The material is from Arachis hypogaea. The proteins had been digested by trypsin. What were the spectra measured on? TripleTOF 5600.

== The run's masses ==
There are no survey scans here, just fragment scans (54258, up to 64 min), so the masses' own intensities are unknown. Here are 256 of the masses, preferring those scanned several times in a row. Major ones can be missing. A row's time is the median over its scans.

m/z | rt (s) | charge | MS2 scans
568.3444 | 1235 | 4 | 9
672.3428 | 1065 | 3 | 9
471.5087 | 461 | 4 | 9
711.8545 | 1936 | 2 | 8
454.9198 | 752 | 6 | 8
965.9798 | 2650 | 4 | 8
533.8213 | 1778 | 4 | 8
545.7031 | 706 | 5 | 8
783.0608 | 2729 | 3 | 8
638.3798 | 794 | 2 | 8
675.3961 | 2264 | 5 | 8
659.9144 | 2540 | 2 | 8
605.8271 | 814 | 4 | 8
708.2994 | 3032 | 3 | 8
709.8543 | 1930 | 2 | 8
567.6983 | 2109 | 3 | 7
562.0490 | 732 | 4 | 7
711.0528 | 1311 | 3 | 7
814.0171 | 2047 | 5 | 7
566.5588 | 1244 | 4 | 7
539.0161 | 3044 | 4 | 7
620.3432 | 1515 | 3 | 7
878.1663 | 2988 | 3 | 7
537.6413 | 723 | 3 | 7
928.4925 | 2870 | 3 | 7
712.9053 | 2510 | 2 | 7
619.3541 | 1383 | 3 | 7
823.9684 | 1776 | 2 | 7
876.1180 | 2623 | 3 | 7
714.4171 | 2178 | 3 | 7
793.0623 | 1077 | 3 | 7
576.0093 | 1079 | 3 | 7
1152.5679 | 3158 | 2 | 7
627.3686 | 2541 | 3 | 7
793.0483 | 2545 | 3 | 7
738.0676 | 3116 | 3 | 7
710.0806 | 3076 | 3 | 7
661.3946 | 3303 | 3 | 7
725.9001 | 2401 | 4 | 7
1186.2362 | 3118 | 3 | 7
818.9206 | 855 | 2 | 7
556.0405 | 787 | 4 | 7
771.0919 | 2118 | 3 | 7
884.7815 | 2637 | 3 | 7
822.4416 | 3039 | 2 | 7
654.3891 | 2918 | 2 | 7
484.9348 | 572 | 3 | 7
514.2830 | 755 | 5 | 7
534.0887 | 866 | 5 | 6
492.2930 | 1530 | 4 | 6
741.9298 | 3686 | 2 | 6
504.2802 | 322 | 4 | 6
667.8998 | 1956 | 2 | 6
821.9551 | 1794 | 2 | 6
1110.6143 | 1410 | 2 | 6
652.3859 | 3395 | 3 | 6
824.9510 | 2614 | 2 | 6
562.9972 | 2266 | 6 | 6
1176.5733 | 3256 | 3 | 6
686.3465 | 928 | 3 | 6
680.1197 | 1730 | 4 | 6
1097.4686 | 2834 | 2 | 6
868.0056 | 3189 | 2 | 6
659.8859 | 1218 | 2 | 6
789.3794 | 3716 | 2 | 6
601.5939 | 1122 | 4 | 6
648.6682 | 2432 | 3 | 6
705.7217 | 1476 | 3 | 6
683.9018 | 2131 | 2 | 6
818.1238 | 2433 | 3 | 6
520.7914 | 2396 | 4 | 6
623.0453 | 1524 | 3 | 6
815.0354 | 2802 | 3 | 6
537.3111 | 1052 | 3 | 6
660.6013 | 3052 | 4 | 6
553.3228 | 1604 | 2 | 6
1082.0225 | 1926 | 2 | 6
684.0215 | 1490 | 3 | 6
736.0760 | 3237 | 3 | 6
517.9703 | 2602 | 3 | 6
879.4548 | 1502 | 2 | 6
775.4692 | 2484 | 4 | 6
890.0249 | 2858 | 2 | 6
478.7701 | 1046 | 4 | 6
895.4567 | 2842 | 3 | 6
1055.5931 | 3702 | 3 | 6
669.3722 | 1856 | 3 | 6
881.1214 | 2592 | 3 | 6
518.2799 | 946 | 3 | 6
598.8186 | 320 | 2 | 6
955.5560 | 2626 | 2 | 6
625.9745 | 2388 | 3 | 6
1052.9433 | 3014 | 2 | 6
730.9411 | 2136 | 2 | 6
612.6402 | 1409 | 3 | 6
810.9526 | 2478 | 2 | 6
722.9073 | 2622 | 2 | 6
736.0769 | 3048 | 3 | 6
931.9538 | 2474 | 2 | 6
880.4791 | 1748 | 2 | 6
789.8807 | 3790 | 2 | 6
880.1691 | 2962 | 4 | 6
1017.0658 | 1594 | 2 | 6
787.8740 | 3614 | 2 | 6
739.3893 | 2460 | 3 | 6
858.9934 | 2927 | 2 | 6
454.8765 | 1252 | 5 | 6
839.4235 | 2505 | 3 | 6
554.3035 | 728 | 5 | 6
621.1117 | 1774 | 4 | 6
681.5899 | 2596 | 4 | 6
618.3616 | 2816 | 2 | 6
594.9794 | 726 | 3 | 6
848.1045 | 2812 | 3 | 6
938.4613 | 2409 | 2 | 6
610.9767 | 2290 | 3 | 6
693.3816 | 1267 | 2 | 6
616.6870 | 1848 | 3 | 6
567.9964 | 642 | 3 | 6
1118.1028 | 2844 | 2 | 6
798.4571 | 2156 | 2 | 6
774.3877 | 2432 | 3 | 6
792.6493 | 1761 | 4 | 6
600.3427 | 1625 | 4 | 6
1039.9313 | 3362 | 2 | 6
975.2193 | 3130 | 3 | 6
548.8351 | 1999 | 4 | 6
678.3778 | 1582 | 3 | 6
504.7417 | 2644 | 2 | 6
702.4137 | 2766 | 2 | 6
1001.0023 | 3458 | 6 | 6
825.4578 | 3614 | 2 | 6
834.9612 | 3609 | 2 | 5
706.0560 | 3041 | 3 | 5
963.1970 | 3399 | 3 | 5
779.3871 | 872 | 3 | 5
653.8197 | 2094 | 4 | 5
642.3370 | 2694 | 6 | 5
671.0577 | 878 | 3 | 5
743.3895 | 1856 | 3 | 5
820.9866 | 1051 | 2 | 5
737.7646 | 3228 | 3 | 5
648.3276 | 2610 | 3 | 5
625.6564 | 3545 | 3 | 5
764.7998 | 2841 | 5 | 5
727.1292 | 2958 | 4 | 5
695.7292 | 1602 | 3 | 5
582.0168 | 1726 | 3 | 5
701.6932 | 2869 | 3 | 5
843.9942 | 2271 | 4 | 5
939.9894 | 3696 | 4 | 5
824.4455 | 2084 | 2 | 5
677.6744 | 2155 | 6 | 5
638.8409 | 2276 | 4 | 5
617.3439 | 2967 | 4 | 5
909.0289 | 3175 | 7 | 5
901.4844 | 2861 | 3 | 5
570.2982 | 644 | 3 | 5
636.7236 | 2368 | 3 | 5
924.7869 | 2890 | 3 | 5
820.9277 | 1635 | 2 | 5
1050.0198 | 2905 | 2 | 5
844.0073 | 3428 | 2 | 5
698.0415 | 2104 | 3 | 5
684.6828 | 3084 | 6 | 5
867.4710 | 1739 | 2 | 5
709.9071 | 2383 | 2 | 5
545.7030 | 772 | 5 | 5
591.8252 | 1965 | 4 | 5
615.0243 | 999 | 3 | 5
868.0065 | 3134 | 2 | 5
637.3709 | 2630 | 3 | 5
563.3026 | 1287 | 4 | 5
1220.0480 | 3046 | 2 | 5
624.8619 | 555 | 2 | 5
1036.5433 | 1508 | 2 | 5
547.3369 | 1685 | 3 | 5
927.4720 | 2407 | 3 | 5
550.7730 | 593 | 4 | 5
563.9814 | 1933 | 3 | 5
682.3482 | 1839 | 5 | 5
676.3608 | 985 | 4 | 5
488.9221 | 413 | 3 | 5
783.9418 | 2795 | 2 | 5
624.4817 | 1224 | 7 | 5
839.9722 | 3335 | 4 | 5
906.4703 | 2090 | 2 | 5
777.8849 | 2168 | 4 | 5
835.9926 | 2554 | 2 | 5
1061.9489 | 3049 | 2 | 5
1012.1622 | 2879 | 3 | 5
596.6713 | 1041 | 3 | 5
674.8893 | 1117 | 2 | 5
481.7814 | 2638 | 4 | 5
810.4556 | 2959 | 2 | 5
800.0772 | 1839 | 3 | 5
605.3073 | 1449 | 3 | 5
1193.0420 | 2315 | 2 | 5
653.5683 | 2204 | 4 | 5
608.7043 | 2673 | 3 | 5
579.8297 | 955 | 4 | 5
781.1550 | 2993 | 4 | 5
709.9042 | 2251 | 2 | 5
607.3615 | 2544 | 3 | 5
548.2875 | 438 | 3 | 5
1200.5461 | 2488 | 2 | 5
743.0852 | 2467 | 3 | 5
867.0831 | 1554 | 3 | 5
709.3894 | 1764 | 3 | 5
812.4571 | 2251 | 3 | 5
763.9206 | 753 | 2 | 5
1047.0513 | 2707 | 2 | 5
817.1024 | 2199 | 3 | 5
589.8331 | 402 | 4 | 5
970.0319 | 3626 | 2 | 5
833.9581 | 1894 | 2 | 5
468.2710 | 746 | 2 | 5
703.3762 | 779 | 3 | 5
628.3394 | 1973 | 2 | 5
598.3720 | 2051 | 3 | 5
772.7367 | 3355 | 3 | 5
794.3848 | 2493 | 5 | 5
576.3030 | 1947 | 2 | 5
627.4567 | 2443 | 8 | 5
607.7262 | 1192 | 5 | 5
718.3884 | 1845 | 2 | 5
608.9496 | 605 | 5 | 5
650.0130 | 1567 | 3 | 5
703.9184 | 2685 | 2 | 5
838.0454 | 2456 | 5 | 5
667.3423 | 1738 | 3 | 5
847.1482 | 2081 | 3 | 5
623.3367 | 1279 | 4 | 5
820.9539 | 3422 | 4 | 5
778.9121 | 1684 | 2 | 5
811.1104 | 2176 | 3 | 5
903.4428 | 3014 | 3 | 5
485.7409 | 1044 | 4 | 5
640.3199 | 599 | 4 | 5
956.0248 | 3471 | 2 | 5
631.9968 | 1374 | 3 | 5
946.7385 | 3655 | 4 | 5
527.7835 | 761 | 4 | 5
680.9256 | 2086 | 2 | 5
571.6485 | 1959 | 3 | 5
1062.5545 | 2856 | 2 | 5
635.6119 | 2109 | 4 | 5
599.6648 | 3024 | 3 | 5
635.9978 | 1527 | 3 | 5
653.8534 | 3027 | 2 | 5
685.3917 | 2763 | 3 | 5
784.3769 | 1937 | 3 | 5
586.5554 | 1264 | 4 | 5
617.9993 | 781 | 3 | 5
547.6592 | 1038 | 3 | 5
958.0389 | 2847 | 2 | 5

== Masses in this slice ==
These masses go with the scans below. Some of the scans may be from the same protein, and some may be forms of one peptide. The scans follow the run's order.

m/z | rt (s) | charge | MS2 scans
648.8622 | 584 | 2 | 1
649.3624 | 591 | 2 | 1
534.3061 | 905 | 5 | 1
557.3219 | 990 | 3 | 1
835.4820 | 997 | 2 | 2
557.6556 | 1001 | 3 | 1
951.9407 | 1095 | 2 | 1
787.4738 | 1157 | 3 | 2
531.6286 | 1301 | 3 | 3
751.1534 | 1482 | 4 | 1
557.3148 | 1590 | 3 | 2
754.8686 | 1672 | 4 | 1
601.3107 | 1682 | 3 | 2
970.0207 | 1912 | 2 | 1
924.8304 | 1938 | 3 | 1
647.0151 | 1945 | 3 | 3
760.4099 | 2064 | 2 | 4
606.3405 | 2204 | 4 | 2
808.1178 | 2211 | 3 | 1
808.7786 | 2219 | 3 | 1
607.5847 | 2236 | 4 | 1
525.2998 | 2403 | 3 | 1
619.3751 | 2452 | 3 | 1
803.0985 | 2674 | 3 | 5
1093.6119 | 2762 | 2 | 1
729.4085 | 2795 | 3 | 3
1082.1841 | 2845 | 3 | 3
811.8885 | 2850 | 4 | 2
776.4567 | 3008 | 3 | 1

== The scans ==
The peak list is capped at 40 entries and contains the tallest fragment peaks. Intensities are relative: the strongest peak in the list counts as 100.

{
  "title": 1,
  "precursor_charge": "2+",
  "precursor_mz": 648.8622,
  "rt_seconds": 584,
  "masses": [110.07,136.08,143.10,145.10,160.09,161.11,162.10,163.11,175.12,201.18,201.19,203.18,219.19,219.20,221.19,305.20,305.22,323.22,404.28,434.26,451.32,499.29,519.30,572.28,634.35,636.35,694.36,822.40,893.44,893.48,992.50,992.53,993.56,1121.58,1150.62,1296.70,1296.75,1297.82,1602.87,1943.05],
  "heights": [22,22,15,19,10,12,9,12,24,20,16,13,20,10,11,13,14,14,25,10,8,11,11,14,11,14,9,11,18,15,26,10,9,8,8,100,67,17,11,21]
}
First choice: [iTRAQ8plex]-VAQQYVER
Chance of being right: 99%
From: Adenylosuccinate synthetase, chloroplastic (PURA, A0A444ZJY2)
Fragment annotation: 136.08: Y immonium, 175.12: y(1), 404.28: b(1), 694.36: y(5), 822.40: y(6), 893.44: y(7), 993.56: b(6)

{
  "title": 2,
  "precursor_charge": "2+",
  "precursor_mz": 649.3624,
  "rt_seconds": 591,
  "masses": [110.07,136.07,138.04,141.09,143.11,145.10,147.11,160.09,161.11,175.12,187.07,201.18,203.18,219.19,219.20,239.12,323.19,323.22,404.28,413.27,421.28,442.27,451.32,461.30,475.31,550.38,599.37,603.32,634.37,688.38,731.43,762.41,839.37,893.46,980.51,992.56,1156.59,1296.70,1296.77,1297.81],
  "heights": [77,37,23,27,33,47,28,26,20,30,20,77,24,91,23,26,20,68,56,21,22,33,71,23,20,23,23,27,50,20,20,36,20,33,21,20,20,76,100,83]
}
First choice: [iTRAQ8plex]-VAQQYVER isolated at M+1
Chance of being right: 55%
From: Adenylosuccinate synthetase, chloroplastic (PURA, A0A444ZJY2), if the peptide is right
Fragment annotation: 136.07: Y immonium, 175.12: y(1), 404.28: b(1), 475.31: b(2), 731.43: b(4), 893.46: y(7)

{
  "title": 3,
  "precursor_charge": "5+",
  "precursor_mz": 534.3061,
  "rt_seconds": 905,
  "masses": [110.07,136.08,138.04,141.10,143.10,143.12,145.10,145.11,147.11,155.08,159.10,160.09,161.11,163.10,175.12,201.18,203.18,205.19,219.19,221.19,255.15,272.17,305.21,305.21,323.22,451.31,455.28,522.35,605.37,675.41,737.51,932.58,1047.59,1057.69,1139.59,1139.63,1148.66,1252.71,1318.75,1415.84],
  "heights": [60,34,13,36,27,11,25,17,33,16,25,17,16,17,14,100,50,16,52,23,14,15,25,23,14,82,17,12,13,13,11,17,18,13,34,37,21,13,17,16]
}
First choice: [iTRAQ8plex]-K[iTRAQ8plex]GDN[Deamidated]DLPGLTDVEK[iTRAQ8plex]PR
Chance of being right: 95%
From: 40S ribosomal protein S6 (Ahy_A03g011544, A0A445DR26)
Fragment annotation: 175.12: y(1), 255.15: y(2)-NH3, 272.17: y(2), 455.28: b(3)(2+), 737.51: b(1), 932.58: y(5), 1139.63: b(5), 1148.66: y(7), 1252.71: b(6), 1318.75: y(9), 1415.84: y(10)

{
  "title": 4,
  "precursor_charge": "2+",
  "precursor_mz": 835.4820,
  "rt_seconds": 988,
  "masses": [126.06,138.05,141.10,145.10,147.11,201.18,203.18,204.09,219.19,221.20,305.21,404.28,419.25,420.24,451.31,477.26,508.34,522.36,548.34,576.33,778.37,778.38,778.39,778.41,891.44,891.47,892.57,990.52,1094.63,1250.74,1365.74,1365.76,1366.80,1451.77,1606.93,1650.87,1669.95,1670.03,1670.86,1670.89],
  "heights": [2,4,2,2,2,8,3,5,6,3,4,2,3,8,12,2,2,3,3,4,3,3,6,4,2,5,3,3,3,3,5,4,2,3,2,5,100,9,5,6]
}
First choice: [iTRAQ8plex]-DGVSDIVSAAK[iTRAQ8plex]
Chance of being right: 99%
From: Alpha-1,4 glucan phosphorylase (Ahy_B01g051884, A0A445AN05)
Fragment annotation: 305.21: tag ion, 420.24: b(1), 451.31: y(1), 477.26: b(2), 522.36: y(2), 548.34: a(3), 576.33: b(3), 778.39: b(5), 891.47: b(6), 892.57: y(6), 990.52: b(7), 1094.63: y(8), 1250.74: y(10), 1669.95: precursor

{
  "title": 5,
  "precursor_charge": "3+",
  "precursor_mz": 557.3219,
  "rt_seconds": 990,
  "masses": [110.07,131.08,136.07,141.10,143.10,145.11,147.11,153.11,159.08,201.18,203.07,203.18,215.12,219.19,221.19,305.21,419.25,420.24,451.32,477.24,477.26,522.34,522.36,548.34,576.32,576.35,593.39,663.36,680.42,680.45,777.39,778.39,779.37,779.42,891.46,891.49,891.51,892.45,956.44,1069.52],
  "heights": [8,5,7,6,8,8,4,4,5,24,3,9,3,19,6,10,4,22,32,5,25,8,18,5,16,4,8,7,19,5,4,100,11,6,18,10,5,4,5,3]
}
Same neutral mass as scan 4, at another charge and at about the same time. Shared peaks include scan 4's b(1), b(2), b(3), b(5), b(6), y(1) and y(2).
First choice: [iTRAQ8plex]-DGVSDIVSAAK[iTRAQ8plex]
Chance of being right: 99%
From: Alpha-1,4 glucan phosphorylase (Ahy_B01g051884, A0A445AN05)
Fragment annotation: 131.08: SA-CO internal, 159.08: SA internal, 203.07: SD internal, 420.24: b(1), 451.32: y(1), 477.26: b(2), 522.36: y(2), 548.34: a(3), 576.32: b(3), 593.39: y(3), 663.36: b(4), 680.42: y(4), 778.39: b(5), 891.46: b(6)

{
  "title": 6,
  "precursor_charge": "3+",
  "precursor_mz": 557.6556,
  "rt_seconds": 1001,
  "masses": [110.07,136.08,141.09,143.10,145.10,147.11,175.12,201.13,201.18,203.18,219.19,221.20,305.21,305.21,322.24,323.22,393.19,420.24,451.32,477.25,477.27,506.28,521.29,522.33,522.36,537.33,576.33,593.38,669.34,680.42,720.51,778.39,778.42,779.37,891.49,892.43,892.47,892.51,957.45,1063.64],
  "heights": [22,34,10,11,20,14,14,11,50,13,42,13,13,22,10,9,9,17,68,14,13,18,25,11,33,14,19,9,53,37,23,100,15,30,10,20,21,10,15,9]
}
First choice: [iTRAQ8plex]-DGVSDIVSAAK[iTRAQ8plex] isolated at M+1
Chance of being right: 99%
From: Alpha-1,4 glucan phosphorylase (Ahy_B01g051884, A0A445AN05)
Fragment annotation: 305.21: tag ion, 420.24: b(1), 451.32: y(1), 477.25: b(2), 522.36: y(2), 576.33: b(3), 680.42: y(4), 778.39: b(5), 891.49: b(6)

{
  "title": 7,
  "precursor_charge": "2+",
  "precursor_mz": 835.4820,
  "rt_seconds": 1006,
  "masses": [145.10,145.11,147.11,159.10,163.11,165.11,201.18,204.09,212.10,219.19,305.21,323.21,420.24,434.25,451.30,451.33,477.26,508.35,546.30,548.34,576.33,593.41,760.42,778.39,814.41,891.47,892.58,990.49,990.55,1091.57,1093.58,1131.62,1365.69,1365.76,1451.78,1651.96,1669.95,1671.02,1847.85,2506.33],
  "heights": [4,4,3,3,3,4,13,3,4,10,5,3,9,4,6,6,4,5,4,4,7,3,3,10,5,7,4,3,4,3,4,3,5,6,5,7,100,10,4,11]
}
The same precursor as scan 4 and at about the same time. The peaks in common include scan 4's b(1), b(2), b(3), b(5), b(6) and y(6).
First choice: [iTRAQ8plex]-DGVSDIVSAAK[iTRAQ8plex]
Chance of being right: 99%
From: Alpha-1,4 glucan phosphorylase (Ahy_B01g051884, A0A445AN05)
Fragment annotation: 420.24: b(1), 451.33: y(1), 477.26: b(2), 548.34: a(3), 576.33: b(3), 778.39: b(5), 891.47: b(6), 892.58: y(6), 990.55: b(7)

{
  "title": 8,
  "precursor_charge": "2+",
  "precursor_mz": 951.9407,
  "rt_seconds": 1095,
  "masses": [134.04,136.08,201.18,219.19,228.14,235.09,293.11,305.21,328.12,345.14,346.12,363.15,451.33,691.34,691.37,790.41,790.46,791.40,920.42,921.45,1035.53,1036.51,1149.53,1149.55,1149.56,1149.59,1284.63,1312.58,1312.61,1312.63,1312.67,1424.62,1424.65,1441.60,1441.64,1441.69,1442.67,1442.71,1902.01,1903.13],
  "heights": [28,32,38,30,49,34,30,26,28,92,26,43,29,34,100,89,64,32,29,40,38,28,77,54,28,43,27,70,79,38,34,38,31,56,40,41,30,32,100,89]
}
First choice: [iTRAQ8plex]-EQEVMNNYEVQTD
Chance of being right: 99%
From: UspA domain-containing protein (Ahy_A03g016709, A0A445E443)
Fragment annotation: 134.04: y(1), 136.08: Y immonium, 235.09: y(2), 345.14: y(3)-H2O, 346.12: y(3)-NH3, 363.15: y(3), 691.37: b(3), 790.41: b(4), 921.45: b(5), 1035.53: b(6), 1149.55: b(7), 1312.61: b(8), 1424.62: b(9)-NH3, 1441.64: b(9)

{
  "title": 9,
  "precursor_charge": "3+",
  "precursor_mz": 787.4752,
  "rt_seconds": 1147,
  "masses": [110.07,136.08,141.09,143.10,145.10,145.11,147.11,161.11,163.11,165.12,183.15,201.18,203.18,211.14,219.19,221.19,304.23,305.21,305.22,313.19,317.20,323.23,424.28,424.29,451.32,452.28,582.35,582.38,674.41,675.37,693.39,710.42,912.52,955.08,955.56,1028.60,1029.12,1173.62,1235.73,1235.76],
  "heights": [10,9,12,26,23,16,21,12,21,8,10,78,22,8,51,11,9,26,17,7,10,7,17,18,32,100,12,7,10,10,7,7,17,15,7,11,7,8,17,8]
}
First choice: [iTRAQ8plex]-FPGSK[iTRAQ8plex]PILTTQMK[iTRAQ8plex]
Chance of being right: 99%
From: Carbamoyl phosphate synthase arginine-specific large chain, chloroplastic (Ahy_A07g036603, A0A445CGJ6)
Fragment annotation: 424.29: a(1), 451.32: y(1), 452.28: b(1), 582.35: y(2), 674.41: PGSK[iTRAQ8plex] internal, 675.37: b(4)-H2O, 693.39: b(4), 710.42: y(3), 912.52: y(5), 955.08: y(12)(2+), 955.56: b(12)(2+), 1235.73: y(8)

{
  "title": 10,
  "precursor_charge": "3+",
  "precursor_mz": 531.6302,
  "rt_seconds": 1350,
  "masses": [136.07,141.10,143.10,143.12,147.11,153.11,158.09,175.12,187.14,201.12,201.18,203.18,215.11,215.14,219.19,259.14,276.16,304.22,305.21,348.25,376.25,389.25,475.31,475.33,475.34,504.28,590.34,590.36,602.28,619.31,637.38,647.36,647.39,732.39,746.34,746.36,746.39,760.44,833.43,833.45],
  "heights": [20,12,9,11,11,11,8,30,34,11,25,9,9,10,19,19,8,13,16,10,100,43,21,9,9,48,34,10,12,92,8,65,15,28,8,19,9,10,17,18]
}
First choice: [iTRAQ8plex]-AVDGITLN[Deamidated]DITR
Chance of being right: 99%
From: Complex III subunit II (Ahy_B08g094418, A0A444Y8T0)
Fragment annotation: 158.09: y(1)-NH3, 175.12: y(1), 187.14: IT-CO internal, 215.14: IT internal, 259.14: y(2)-NH3, 276.16: y(2), 305.21: tag ion, 348.25: a(1), 376.25: b(1), 389.25: y(3), 475.31: b(2), 504.28: y(4), 590.34: b(3), 602.28: y(5)-NH3, 619.31: y(5), 647.36: b(4), 732.39: y(6), 760.44: b(5), 833.43: y(7)

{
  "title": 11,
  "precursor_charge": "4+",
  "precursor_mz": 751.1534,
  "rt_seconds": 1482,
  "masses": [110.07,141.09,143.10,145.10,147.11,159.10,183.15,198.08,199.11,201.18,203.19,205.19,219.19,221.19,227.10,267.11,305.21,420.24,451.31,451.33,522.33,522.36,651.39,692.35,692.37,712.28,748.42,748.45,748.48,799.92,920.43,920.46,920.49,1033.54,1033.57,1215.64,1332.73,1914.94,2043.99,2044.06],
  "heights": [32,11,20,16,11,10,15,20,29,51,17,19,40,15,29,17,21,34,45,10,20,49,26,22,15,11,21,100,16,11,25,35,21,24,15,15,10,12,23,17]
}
First choice: [iTRAQ8plex]-DGSQLDLLSVHETSQEPLPEAK[iTRAQ8plex]
Chance of being right: 99%
From: Eukaryotic translation initiation factor 3 subunit D (Ahy_A10g051089, A0A444WYH7)
Fragment annotation: 110.07: H immonium, 227.10: EP internal, 305.21: tag ion, 420.24: b(1), 451.31: y(1), 522.36: y(2), 651.39: y(3), 692.35: b(4), 748.45: y(4), 799.92: b(12)(2+), 920.46: b(6), 1033.54: b(7), 1215.64: b(9)-H2O, 1332.73: b(10), 1914.94: b(15), 2043.99: b(16)

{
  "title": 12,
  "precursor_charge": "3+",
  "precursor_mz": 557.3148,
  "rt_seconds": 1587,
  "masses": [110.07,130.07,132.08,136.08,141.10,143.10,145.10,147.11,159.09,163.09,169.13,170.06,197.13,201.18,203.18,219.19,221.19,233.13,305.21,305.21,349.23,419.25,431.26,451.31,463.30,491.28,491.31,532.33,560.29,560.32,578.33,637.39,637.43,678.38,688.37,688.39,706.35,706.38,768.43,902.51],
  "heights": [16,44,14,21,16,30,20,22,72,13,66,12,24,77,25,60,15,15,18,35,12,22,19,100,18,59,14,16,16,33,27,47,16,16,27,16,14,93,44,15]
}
First choice: [iTRAQ8plex]-WSQPVMWK[iTRAQ8plex]
Chance of being right: 99%
From: Alpha-1,4 glucan phosphorylase (Ahy_B01g051884, A0A445AN05)
Fragment annotation: 159.09: W immonium, 169.13: PV-CO internal, 197.13: PV internal, 305.21: tag ion, 451.31: y(1), 463.30: a(1), 491.28: b(1), 560.32: b(2)-H2O, 578.33: b(2), 637.39: y(2), 678.38: a(3), 688.37: b(3)-H2O, 706.38: b(3), 768.43: y(3), 902.51: b(5)

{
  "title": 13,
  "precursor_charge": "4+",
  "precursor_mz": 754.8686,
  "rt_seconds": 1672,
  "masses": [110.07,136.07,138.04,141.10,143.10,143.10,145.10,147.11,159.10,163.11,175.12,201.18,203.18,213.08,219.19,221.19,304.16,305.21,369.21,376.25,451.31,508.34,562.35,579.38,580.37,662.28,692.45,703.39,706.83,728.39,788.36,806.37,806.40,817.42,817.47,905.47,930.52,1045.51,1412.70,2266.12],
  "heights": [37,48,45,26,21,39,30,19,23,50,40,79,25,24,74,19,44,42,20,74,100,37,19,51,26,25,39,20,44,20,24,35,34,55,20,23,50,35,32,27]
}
First choice: unidentified

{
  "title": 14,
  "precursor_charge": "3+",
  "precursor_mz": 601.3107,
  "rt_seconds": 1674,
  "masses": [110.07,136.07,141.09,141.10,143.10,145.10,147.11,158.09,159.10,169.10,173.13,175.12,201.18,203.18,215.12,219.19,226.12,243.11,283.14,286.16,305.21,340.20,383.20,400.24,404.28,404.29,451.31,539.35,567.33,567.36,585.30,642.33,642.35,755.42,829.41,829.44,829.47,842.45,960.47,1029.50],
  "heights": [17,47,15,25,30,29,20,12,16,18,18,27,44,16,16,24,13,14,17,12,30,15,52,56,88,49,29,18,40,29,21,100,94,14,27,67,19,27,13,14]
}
First choice: [iTRAQ8plex]-VYFDMSIGGQPAGR
Chance of being right: 99%
From: Peptidyl-prolyl cis-trans isomerase (CYC, G9HPX8)
Fragment annotation: 136.07: Y immonium, 141.10: PA-CO internal, 158.09: y(1)-NH3, 169.10: PA internal, 175.12: y(1), 215.12: y(2)-NH3, 243.11: GGQ internal, 383.20: y(4)-NH3, 400.24: y(4), 404.28: b(1), 539.35: a(2), 585.30: y(6), 642.33: y(7), 755.42: y(8), 829.44: b(4), 842.45: y(9), 960.47: b(5), 1029.50: b(6)-H2O

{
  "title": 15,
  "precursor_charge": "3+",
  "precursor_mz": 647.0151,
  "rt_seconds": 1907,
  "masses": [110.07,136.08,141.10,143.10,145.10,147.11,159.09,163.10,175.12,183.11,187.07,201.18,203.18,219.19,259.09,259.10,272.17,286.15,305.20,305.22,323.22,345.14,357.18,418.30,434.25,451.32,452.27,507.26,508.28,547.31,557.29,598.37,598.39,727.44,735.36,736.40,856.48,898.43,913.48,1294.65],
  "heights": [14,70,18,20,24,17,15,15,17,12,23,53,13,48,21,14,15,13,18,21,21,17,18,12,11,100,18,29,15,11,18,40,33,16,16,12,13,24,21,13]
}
First choice: ISQEVLGDALGEEFK[iTRAQ8plex]
Chance of being right: 90%
From: 40S ribosomal protein S6 (Ahy_A03g011544, A0A445DR26)
Fragment annotation: 183.11: b(2)-H2O, 305.22: tag ion, 345.14: SQE internal, 357.18: QEV internal, 451.32: y(1), 557.29: b(5), 598.39: y(2), 727.44: y(3), 856.48: y(4), 913.48: b(9)

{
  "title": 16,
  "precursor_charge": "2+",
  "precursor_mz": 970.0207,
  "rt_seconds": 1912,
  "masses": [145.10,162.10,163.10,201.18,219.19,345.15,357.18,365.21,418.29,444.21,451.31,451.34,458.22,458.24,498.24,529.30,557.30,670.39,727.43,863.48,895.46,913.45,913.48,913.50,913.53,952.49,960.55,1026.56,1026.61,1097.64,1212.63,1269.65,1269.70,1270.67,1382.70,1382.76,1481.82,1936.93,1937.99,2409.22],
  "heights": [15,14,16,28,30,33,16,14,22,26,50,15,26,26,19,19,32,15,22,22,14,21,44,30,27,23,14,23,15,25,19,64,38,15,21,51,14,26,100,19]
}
The same neutral mass as scan 15, at another charge and at about the same time. The peaks in common include scan 15's b(5), y(1) and y(3).
First choice: ISQEVLGDALGEEFK[iTRAQ8plex]
Chance of being right: 99%
From: 40S ribosomal protein S6 (Ahy_A03g011544, A0A445DR26)
Fragment annotation: 357.18: QEV internal, 451.31: y(1), 458.22: b(4), 529.30: a(5), 557.30: b(5), 670.39: b(6), 727.43: y(3), 895.46: b(9)-H2O, 913.45: b(9), 913.48: y(14)(2+), 913.50: y(5), 1026.56: b(10), 1097.64: y(7), 1212.63: b(12), 1269.65: y(9), 1382.76: y(10), 1481.82: y(11)

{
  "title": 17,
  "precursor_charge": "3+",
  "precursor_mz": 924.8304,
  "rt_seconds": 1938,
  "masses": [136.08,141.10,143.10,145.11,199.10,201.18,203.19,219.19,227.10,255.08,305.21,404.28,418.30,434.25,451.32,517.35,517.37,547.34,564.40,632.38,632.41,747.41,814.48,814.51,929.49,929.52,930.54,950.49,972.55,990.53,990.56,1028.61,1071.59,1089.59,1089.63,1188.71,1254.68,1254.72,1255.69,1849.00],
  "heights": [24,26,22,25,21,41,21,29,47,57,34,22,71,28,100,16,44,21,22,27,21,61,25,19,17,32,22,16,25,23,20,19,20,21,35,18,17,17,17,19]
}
First choice: [iTRAQ8plex]-LVN[Deamidated]DVGSVVNTDPEVN[Deamidated]SYLK[iTRAQ8plex]
Chance of being right: 98%
From: Alpha-1,4 glucan phosphorylase (Ahy_B01g051884, A0A445AN05)
Fragment annotation: 136.08: Y immonium, 227.10: PE internal, 305.21: tag ion, 418.30: b(1), 451.32: y(1), 517.37: b(2), 564.40: y(2), 632.38: b(3), 747.41: b(4), 814.51: y(4), 929.52: y(5), 990.53: b(7), 1028.61: y(6), 1071.59: b(8)-H2O, 1089.63: b(8), 1254.68: y(8), 1255.69: y(8)+i

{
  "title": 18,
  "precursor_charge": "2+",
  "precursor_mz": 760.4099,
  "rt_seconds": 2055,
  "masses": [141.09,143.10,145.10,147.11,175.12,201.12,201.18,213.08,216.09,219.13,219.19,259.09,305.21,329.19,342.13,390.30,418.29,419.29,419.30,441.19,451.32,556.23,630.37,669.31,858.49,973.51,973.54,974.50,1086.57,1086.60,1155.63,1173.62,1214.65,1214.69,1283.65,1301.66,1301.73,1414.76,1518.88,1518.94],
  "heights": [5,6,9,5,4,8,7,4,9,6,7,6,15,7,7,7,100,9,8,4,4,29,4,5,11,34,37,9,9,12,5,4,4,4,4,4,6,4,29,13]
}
First choice: [iTRAQ8plex]-IPDEVDISQLS
Chance of being right: 99%
From: Diacylglycerol kinase (Ahy_A08g039720, A0A445BXK1)
Fragment annotation: 201.12: y(2)-H2O, 213.08: PD internal, 216.09: SQ internal, 219.13: y(2), 305.21: tag ion, 342.13: PDE internal, 390.30: a(1), 418.29: b(1), 630.37: b(3), 858.49: b(5), 973.51: b(6), 1173.62: b(8), 1414.76: b(10)

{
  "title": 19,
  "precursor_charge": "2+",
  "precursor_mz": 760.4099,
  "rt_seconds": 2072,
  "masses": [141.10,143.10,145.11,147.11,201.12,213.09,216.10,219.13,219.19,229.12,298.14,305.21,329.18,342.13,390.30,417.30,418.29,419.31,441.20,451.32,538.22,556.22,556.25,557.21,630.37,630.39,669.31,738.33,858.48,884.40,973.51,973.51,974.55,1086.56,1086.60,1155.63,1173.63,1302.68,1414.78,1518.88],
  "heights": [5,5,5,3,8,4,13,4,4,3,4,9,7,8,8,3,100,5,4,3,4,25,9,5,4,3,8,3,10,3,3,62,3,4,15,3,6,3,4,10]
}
The same precursor as scan 18 and at about the same time. Recurring here: that scan's b(1), b(3), b(5), b(6), b(8), b(10) and y(2).
First choice: [iTRAQ8plex]-IPDEVDISQLS
Chance of being right: 99%
From: Diacylglycerol kinase (Ahy_A08g039720, A0A445BXK1)
Fragment annotation: 201.12: y(2)-H2O, 213.09: PD internal, 216.10: SQ internal, 219.13: y(2), 229.12: EV internal, 305.21: tag ion, 329.18: y(3)-H2O, 342.13: PDE internal, 390.30: a(1), 418.29: b(1), 556.22: PDEVD internal, 630.37: b(3), 669.31: PDEVDI internal, 858.48: b(5), 973.51: b(6), 1086.60: b(7), 1155.63: b(8)-H2O, 1173.63: b(8), 1414.78: b(10)

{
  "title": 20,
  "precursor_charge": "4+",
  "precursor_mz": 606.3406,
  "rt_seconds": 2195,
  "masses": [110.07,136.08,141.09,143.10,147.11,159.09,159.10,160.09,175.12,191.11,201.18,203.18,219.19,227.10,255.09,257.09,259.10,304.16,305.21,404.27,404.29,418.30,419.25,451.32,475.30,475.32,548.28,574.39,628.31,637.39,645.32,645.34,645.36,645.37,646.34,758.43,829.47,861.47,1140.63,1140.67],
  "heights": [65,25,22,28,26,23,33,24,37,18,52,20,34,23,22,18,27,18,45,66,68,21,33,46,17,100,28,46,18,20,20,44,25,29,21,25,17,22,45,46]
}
First choice: [iTRAQ8plex]-VAVQLNDTHPTLAIPELMR
Chance of being right: 99%
From: Alpha-1,4 glucan phosphorylase (Ahy_B01g051884, A0A445AN05)
Fragment annotation: 110.07: H immonium, 175.12: y(1), 404.29: b(1), 419.25: y(3), 475.32: b(2), 548.28: y(4), 574.39: b(3), 628.31: y(5)-NH3, 645.34: y(5), 758.43: y(6), 829.47: y(7), 1140.63: y(10)

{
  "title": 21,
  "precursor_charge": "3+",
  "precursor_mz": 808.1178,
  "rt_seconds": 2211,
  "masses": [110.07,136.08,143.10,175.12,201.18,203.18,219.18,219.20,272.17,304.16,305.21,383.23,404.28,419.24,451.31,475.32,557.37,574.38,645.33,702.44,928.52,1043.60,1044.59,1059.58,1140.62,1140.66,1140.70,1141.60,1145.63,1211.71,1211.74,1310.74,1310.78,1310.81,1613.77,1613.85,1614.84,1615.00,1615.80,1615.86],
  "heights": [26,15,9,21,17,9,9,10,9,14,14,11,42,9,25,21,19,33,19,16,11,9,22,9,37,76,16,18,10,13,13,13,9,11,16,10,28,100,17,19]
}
Same neutral mass as scan 20, at another charge and at about the same time. Recurring here: that scan's b(1), b(2), y(1), y(3) and y(5).
First choice: [iTRAQ8plex]-VAVQLNDTHPTLAIPELMR
Chance of being right: 99%
From: Alpha-1,4 glucan phosphorylase (Ahy_B01g051884, A0A445AN05)
Fragment annotation: 110.07: H immonium, 175.12: y(1), 383.23: PTLA internal, 404.28: b(1), 419.24: y(3), 475.32: b(2), 574.38: b(3), 645.33: y(5), 702.44: b(4), 1043.60: y(9), 1044.59: b(7), 1140.66: y(10), 1145.63: b(8)

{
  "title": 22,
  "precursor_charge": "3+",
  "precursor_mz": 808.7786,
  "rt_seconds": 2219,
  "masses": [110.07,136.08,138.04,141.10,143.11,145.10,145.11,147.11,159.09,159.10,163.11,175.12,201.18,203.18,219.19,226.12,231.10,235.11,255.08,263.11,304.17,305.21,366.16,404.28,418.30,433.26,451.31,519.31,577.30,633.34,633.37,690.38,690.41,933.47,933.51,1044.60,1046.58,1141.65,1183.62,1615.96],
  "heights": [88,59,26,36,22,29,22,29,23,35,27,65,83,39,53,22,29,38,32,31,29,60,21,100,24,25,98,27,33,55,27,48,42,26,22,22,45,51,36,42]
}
First choice: [iTRAQ8plex]-VDNPTLSPIHLQDLPGFTR
Chance of being right: 99%
From: Cupin type-2 domain-containing protein (Ahy_B01g053506, A0A445ARW1)
Fragment annotation: 110.07: H immonium, 175.12: y(1), 305.21: tag ion, 404.28: b(1), 519.31: b(2), 577.30: y(5), 633.34: b(3), 690.38: y(6), 933.47: y(8), 1046.58: y(9), 1183.62: y(10)

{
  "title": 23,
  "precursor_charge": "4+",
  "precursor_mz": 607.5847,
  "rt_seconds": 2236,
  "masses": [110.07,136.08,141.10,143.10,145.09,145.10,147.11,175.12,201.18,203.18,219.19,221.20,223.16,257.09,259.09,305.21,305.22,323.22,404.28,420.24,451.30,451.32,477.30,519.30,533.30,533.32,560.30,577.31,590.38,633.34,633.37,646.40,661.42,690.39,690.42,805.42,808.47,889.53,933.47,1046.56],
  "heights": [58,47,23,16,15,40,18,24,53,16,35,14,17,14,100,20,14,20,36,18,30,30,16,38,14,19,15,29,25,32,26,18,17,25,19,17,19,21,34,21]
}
First choice: [iTRAQ8plex]-VDNPTLSPIHLQDLPGFTR isolated at M+3
Chance of being right: 98%
From: Cupin type-2 domain-containing protein (Ahy_B01g053506, A0A445ARW1)
Fragment annotation: 110.07: H immonium, 175.12: y(1), 305.21: tag ion, 404.28: b(1), 519.30: b(2), 577.31: y(5), 633.34: b(3), 690.39: y(6), 805.42: y(7), 933.47: y(8), 1046.56: y(9)

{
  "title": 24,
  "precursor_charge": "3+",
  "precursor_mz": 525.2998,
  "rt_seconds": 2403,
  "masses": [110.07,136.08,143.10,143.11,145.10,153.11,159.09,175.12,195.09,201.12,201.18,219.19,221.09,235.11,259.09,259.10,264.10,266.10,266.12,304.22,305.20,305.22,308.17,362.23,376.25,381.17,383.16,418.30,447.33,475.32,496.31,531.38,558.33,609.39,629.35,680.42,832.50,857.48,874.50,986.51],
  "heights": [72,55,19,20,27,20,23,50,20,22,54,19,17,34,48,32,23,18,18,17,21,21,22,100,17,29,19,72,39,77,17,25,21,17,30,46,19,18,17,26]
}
First choice: [iTRAQ8plex]-GLIEDIAVHFR
Chance of being right: 90%
From: DNA-directed RNA polymerase subunit (Ahy_A08g040513, A0A445BZE3)
Fragment annotation: 110.07: H immonium, 175.12: y(1), 308.17: AVH internal, 362.23: b(1), 475.32: b(2), 629.35: y(5), 986.51: y(8)

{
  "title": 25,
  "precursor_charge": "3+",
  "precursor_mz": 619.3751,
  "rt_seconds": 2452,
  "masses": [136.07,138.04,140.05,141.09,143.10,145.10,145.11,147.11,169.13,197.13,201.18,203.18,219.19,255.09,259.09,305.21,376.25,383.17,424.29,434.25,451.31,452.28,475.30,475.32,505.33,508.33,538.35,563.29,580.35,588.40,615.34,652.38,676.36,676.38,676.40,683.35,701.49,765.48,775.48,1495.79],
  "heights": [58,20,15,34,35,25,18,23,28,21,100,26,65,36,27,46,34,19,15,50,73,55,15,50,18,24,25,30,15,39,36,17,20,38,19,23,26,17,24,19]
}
First choice: [iTRAQ8plex]-AVILLDQFSNK[iTRAQ8plex]
Chance of being right: 80%
From: Nonsense-mediated mRNA decay factor SMG8 (Ahy_B08g094009, A0A444Y7L5), if the peptide is right
Fragment annotation: 305.21: tag ion, 376.25: b(1), 451.31: y(1), 475.32: b(2), 588.40: b(3), 652.38: y(3), 701.49: b(4)

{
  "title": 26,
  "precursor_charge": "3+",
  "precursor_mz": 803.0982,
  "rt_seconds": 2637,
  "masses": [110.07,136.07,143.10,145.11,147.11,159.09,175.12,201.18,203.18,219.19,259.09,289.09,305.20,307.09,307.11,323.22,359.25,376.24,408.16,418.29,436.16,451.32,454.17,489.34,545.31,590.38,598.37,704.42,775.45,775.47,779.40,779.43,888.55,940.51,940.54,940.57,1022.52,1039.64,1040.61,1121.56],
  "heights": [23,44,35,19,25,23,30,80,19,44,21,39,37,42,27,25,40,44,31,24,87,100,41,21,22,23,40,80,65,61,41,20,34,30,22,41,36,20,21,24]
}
First choice: [iTRAQ8plex]-ALTNAIGNLNVQDAYADALR
Chance of being right: 99%
From: Alpha-1,4 glucan phosphorylase (Ahy_B01g051884, A0A445AN05)
Fragment annotation: 136.07: Y immonium, 175.12: y(1), 376.24: b(1), 489.34: b(2), 545.31: y(5), 590.38: b(3), 704.42: b(4), 775.45: b(5), 779.40: y(7), 888.55: b(6), 1121.56: y(10)

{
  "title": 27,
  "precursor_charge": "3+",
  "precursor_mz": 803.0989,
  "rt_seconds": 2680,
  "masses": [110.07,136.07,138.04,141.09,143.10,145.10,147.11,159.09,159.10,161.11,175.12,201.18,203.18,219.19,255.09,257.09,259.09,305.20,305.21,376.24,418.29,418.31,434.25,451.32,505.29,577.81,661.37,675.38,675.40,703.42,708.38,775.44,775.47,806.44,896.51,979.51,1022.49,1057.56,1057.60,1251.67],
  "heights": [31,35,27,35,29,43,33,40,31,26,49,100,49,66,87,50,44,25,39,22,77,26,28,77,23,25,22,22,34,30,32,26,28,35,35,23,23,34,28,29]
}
First choice: [iTRAQ8plex]-ALTNAIGNLNVQDAYADALR
Chance of being right: 60%
From: Alpha-1,4 glucan phosphorylase (Ahy_B01g051884, A0A445AN05), if the peptide is right
Fragment annotation: 136.07: Y immonium, 305.21: tag ion, 376.24: b(1), 708.38: y(6), 775.47: b(5), 1022.49: y(9)

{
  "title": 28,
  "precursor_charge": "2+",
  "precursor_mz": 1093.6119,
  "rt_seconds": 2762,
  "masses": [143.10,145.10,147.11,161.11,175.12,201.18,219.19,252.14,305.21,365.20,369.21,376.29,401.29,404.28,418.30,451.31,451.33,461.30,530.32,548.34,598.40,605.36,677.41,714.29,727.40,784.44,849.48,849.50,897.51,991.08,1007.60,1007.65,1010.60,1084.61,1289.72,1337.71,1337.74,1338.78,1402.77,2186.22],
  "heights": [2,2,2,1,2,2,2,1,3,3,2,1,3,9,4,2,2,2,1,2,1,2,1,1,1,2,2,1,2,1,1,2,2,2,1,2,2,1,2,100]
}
First choice: [iTRAQ8plex]-VGSGPFPTEILGPGGDLLR
Chance of being right: 99%
From: Adenylosuccinate synthetase, chloroplastic (PURA, A0A444ZJY2)
Fragment annotation: 175.12: y(1), 305.21: tag ion, 376.29: a(1), 401.29: y(3), 404.28: b(1), 461.30: b(2), 530.32: b(3)-H2O, 548.34: b(3), 605.36: b(4), 727.40: y(7), 784.44: y(8), 849.48: b(6), 897.51: y(9), 1010.60: y(10), 1084.61: precursor-H2O(2+), 1289.72: b(10), 1337.74: y(13), 1402.77: b(11), 2186.22: precursor

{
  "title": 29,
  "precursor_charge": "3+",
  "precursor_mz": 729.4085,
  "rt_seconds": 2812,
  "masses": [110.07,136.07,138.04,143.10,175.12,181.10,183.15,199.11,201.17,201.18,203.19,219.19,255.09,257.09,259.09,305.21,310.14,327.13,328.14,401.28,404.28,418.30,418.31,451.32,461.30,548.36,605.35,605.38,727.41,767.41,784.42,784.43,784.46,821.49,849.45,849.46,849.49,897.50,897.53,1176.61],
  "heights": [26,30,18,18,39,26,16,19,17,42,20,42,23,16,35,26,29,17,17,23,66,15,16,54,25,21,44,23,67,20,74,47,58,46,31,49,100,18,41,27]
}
Same neutral mass as scan 28, at another charge. The peaks in common include scan 28's b(2), b(4), b(6), y(1), y(3), y(7), y(8) and y(9).
First choice: [iTRAQ8plex]-VGSGPFPTEILGPGGDLLR
Chance of being right: 99%
From: Adenylosuccinate synthetase, chloroplastic (PURA, A0A444ZJY2)
Fragment annotation: 175.12: y(1), 305.21: tag ion, 401.28: y(3), 404.28: b(1), 461.30: b(2), 605.35: b(4), 727.41: y(7), 767.41: y(8)-NH3, 784.43: y(8), 849.49: b(6), 897.50: y(9), 1176.61: b(9)

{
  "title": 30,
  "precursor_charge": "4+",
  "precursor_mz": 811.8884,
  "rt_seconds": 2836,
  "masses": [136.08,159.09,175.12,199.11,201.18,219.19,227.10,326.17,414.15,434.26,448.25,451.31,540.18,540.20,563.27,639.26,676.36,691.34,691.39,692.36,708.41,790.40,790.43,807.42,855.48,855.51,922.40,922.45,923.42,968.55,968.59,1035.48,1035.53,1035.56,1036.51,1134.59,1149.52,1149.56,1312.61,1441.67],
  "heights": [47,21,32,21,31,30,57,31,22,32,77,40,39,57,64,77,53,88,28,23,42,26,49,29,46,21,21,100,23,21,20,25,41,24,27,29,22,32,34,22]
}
Against scan 8, the neutral mass is about 1341.66 Da heavier. Shared peaks include scan 8's b(4), b(6), b(7), b(8) and b(9).
First choice: [iTRAQ8plex]-EQEVMNNYEVQTDPEVLDMLDTATR
Chance of being right: 99%
From: UspA domain-containing protein (Ahy_A03g016709, A0A445E443)
Fragment annotation: 136.08: Y immonium, 175.12: y(1), 199.11: PE-CO internal, 227.10: PE internal, 326.17: PEV internal, 434.26: b(1), 448.25: y(4), 563.27: y(5), 676.36: y(6), 691.34: b(3), 790.43: b(4), 807.42: y(7), 922.45: y(8), 1035.53: b(6), 1134.59: y(10), 1149.56: b(7), 1312.61: b(8), 1441.67: b(9)

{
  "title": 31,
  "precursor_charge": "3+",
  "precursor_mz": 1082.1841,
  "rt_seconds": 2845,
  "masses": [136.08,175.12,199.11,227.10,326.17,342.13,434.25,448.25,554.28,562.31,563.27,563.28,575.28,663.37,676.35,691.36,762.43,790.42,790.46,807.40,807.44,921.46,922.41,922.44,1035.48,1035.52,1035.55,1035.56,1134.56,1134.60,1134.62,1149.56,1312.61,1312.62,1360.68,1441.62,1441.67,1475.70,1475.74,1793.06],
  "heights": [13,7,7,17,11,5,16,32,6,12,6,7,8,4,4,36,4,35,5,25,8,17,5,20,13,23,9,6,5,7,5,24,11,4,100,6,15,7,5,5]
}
The same neutral mass as scan 30, in a different charge state and at about the same time. Shared peaks include that scan's b(8), b(9), y(1), y(4), y(5), y(7), y(8) and y(10).
First choice: [iTRAQ8plex]-EQEVMNNYEVQTDPEVLDMLDTATR
Chance of being right: 99%
From: UspA domain-containing protein (Ahy_A03g016709, A0A445E443)
Fragment annotation: 136.08: Y immonium, 175.12: y(1), 199.11: PE-CO internal, 227.10: PE internal, 326.17: PEV internal, 342.13: DPE internal, 434.25: b(1), 448.25: y(4), 562.31: b(2), 563.28: y(5), 663.37: a(3), 691.36: b(3), 762.43: a(4), 790.42: b(4), 807.40: y(7), 921.46: b(5), 922.44: y(8), 1035.52: b(6), 1134.60: y(10), 1149.56: b(7), 1312.61: b(8), 1360.68: y(12), 1441.67: b(9), 1475.70: y(13)

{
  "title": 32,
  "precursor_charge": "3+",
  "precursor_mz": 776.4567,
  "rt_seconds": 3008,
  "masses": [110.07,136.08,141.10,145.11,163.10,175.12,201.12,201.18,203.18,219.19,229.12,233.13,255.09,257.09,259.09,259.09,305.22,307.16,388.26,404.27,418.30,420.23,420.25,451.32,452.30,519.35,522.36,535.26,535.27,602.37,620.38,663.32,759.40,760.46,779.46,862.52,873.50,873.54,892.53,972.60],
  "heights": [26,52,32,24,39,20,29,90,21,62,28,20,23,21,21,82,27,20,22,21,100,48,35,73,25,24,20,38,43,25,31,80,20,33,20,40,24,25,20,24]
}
First choice: [iTRAQ8plex]-LPTSGIVFLSLN[Deamidated]DLTK[iTRAQ8plex]
Chance of being right: 20%
Also possible: [iTRAQ8plex]-LPTSGIVFISLN[Deamidated]DLTK[iTRAQ8plex] (20%); [iTRAQ8plex]-LPTWK[iTRAQ8plex]ERENNK[iTRAQ8plex] (5%)
From: Carbamoyl phosphate synthase arginine-specific large chain, chloroplastic (Ahy_A07g036603, A0A445CGJ6), if the peptide is right
Fragment annotation for the first candidate: 418.30: b(1), 451.32: y(1), 760.46: b(5), 873.54: b(6), 972.60: b(7)

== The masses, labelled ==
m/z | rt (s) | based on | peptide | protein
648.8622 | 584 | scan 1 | [iTRAQ8plex]-VAQQYVER | PURA
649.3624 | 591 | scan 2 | [iTRAQ8plex]-VAQQYVER isolated at M+1 (uncertain) | PURA, if the peptide is right
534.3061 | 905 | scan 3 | [iTRAQ8plex]-K[iTRAQ8plex]GDN[Deamidated]DLPGLTDVEK[iTRAQ8plex]PR | 40S ribosomal protein S6 (A0A445DR26)
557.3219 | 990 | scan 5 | [iTRAQ8plex]-DGVSDIVSAAK[iTRAQ8plex] | Alpha-1,4 glucan phosphorylase (A0A445AN05)
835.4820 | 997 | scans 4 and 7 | [iTRAQ8plex]-DGVSDIVSAAK[iTRAQ8plex] | Alpha-1,4 glucan phosphorylase (A0A445AN05)
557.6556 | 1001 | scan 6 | [iTRAQ8plex]-DGVSDIVSAAK[iTRAQ8plex] isolated at M+1 | Alpha-1,4 glucan phosphorylase (A0A445AN05)
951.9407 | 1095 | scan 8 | [iTRAQ8plex]-EQEVMNNYEVQTD | UspA domain-containing protein (A0A445E443)
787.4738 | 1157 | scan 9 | [iTRAQ8plex]-FPGSK[iTRAQ8plex]PILTTQMK[iTRAQ8plex] | Carbamoyl phosphate synthase arginine-specific large chain, chloroplastic (A0A445CGJ6)
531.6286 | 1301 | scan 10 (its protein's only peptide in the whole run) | [iTRAQ8plex]-AVDGITLN[Deamidated]DITR | Complex III subunit II (A0A444Y8T0) (rests on one peptide)
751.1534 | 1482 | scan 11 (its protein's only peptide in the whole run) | [iTRAQ8plex]-DGSQLDLLSVHETSQEPLPEAK[iTRAQ8plex] | Eukaryotic translation initiation factor 3 subunit D (A0A444WYH7) (rests on one peptide)
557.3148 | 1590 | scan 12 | [iTRAQ8plex]-WSQPVMWK[iTRAQ8plex] | Alpha-1,4 glucan phosphorylase (A0A445AN05)
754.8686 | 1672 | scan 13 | unassigned | -
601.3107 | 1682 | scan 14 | [iTRAQ8plex]-VYFDMSIGGQPAGR | CYC
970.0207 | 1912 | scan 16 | ISQEVLGDALGEEFK[iTRAQ8plex] | 40S ribosomal protein S6 (A0A445DR26)
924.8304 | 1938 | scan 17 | [iTRAQ8plex]-LVN[Deamidated]DVGSVVNTDPEVN[Deamidated]SYLK[iTRAQ8plex] | Alpha-1,4 glucan phosphorylase (A0A445AN05)
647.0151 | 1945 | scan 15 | ISQEVLGDALGEEFK[iTRAQ8plex] | 40S ribosomal protein S6 (A0A445DR26)
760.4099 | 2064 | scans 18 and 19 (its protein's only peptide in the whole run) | [iTRAQ8plex]-IPDEVDISQLS | Diacylglycerol kinase (A0A445BXK1) (rests on one peptide)
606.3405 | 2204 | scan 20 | [iTRAQ8plex]-VAVQLNDTHPTLAIPELMR | Alpha-1,4 glucan phosphorylase (A0A445AN05)
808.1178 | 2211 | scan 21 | [iTRAQ8plex]-VAVQLNDTHPTLAIPELMR | Alpha-1,4 glucan phosphorylase (A0A445AN05)
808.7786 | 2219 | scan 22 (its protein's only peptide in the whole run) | [iTRAQ8plex]-VDNPTLSPIHLQDLPGFTR | Cupin type-2 domain-containing protein (A0A445ARW1) (rests on one peptide)
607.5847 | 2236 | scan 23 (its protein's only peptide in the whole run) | [iTRAQ8plex]-VDNPTLSPIHLQDLPGFTR isolated at M+3 | Cupin type-2 domain-containing protein (A0A445ARW1) (rests on one peptide)
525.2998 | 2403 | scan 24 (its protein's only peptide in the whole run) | [iTRAQ8plex]-GLIEDIAVHFR | DNA-directed RNA polymerase subunit (A0A445BZE3) (rests on one peptide)
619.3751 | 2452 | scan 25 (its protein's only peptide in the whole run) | [iTRAQ8plex]-AVILLDQFSNK[iTRAQ8plex] (uncertain) | Nonsense-mediated mRNA decay factor SMG8 (A0A444Y7L5), if the peptide is right (rests on one peptide)
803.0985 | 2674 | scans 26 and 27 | [iTRAQ8plex]-ALTNAIGNLNVQDAYADALR | Alpha-1,4 glucan phosphorylase (A0A445AN05)
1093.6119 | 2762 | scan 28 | [iTRAQ8plex]-VGSGPFPTEILGPGGDLLR | PURA
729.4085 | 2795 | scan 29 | [iTRAQ8plex]-VGSGPFPTEILGPGGDLLR | PURA
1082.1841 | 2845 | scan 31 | [iTRAQ8plex]-EQEVMNNYEVQTDPEVLDMLDTATR | UspA domain-containing protein (A0A445E443)
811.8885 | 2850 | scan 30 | [iTRAQ8plex]-EQEVMNNYEVQTDPEVLDMLDTATR | UspA domain-containing protein (A0A445E443)
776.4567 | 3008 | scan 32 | [iTRAQ8plex]-LPTSGIVFLSLN[Deamidated]DLTK[iTRAQ8plex] (only a guess) | Carbamoyl phosphate synthase arginine-specific large chain, chloroplastic (A0A445CGJ6), if the peptide is right

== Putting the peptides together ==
- Scans 1, 28 and 29: 2 peptides of Adenylosuccinate synthetase, chloroplastic (PURA, A0A444ZJY2). These scans cover residues 334-352 and 455-462 of its 486 residues. Scan 2 may belong here too.
- Scans 3, 15 and 16: 2 peptides of 40S ribosomal protein S6 (Ahy_A03g011544, A0A445DR26). These scans cover residues 32-46 and 118-133 of its 248 residues.
- Scans 4, 5, 6, 7, 12, 17, 20, 21 and 26: 5 peptides of Alpha-1,4 glucan phosphorylase (Ahy_B01g051884, A0A445AN05). These scans cover residues 14-24, 106-125, 344-362, 398-405 and 638-657 of its 850 residues. Scan 27 may belong here too.
- Scans 8, 30 and 31: 2 peptides of UspA domain-containing protein (Ahy_A03g016709, A0A445E443). These scans cover residues 68-92 of its 164 residues.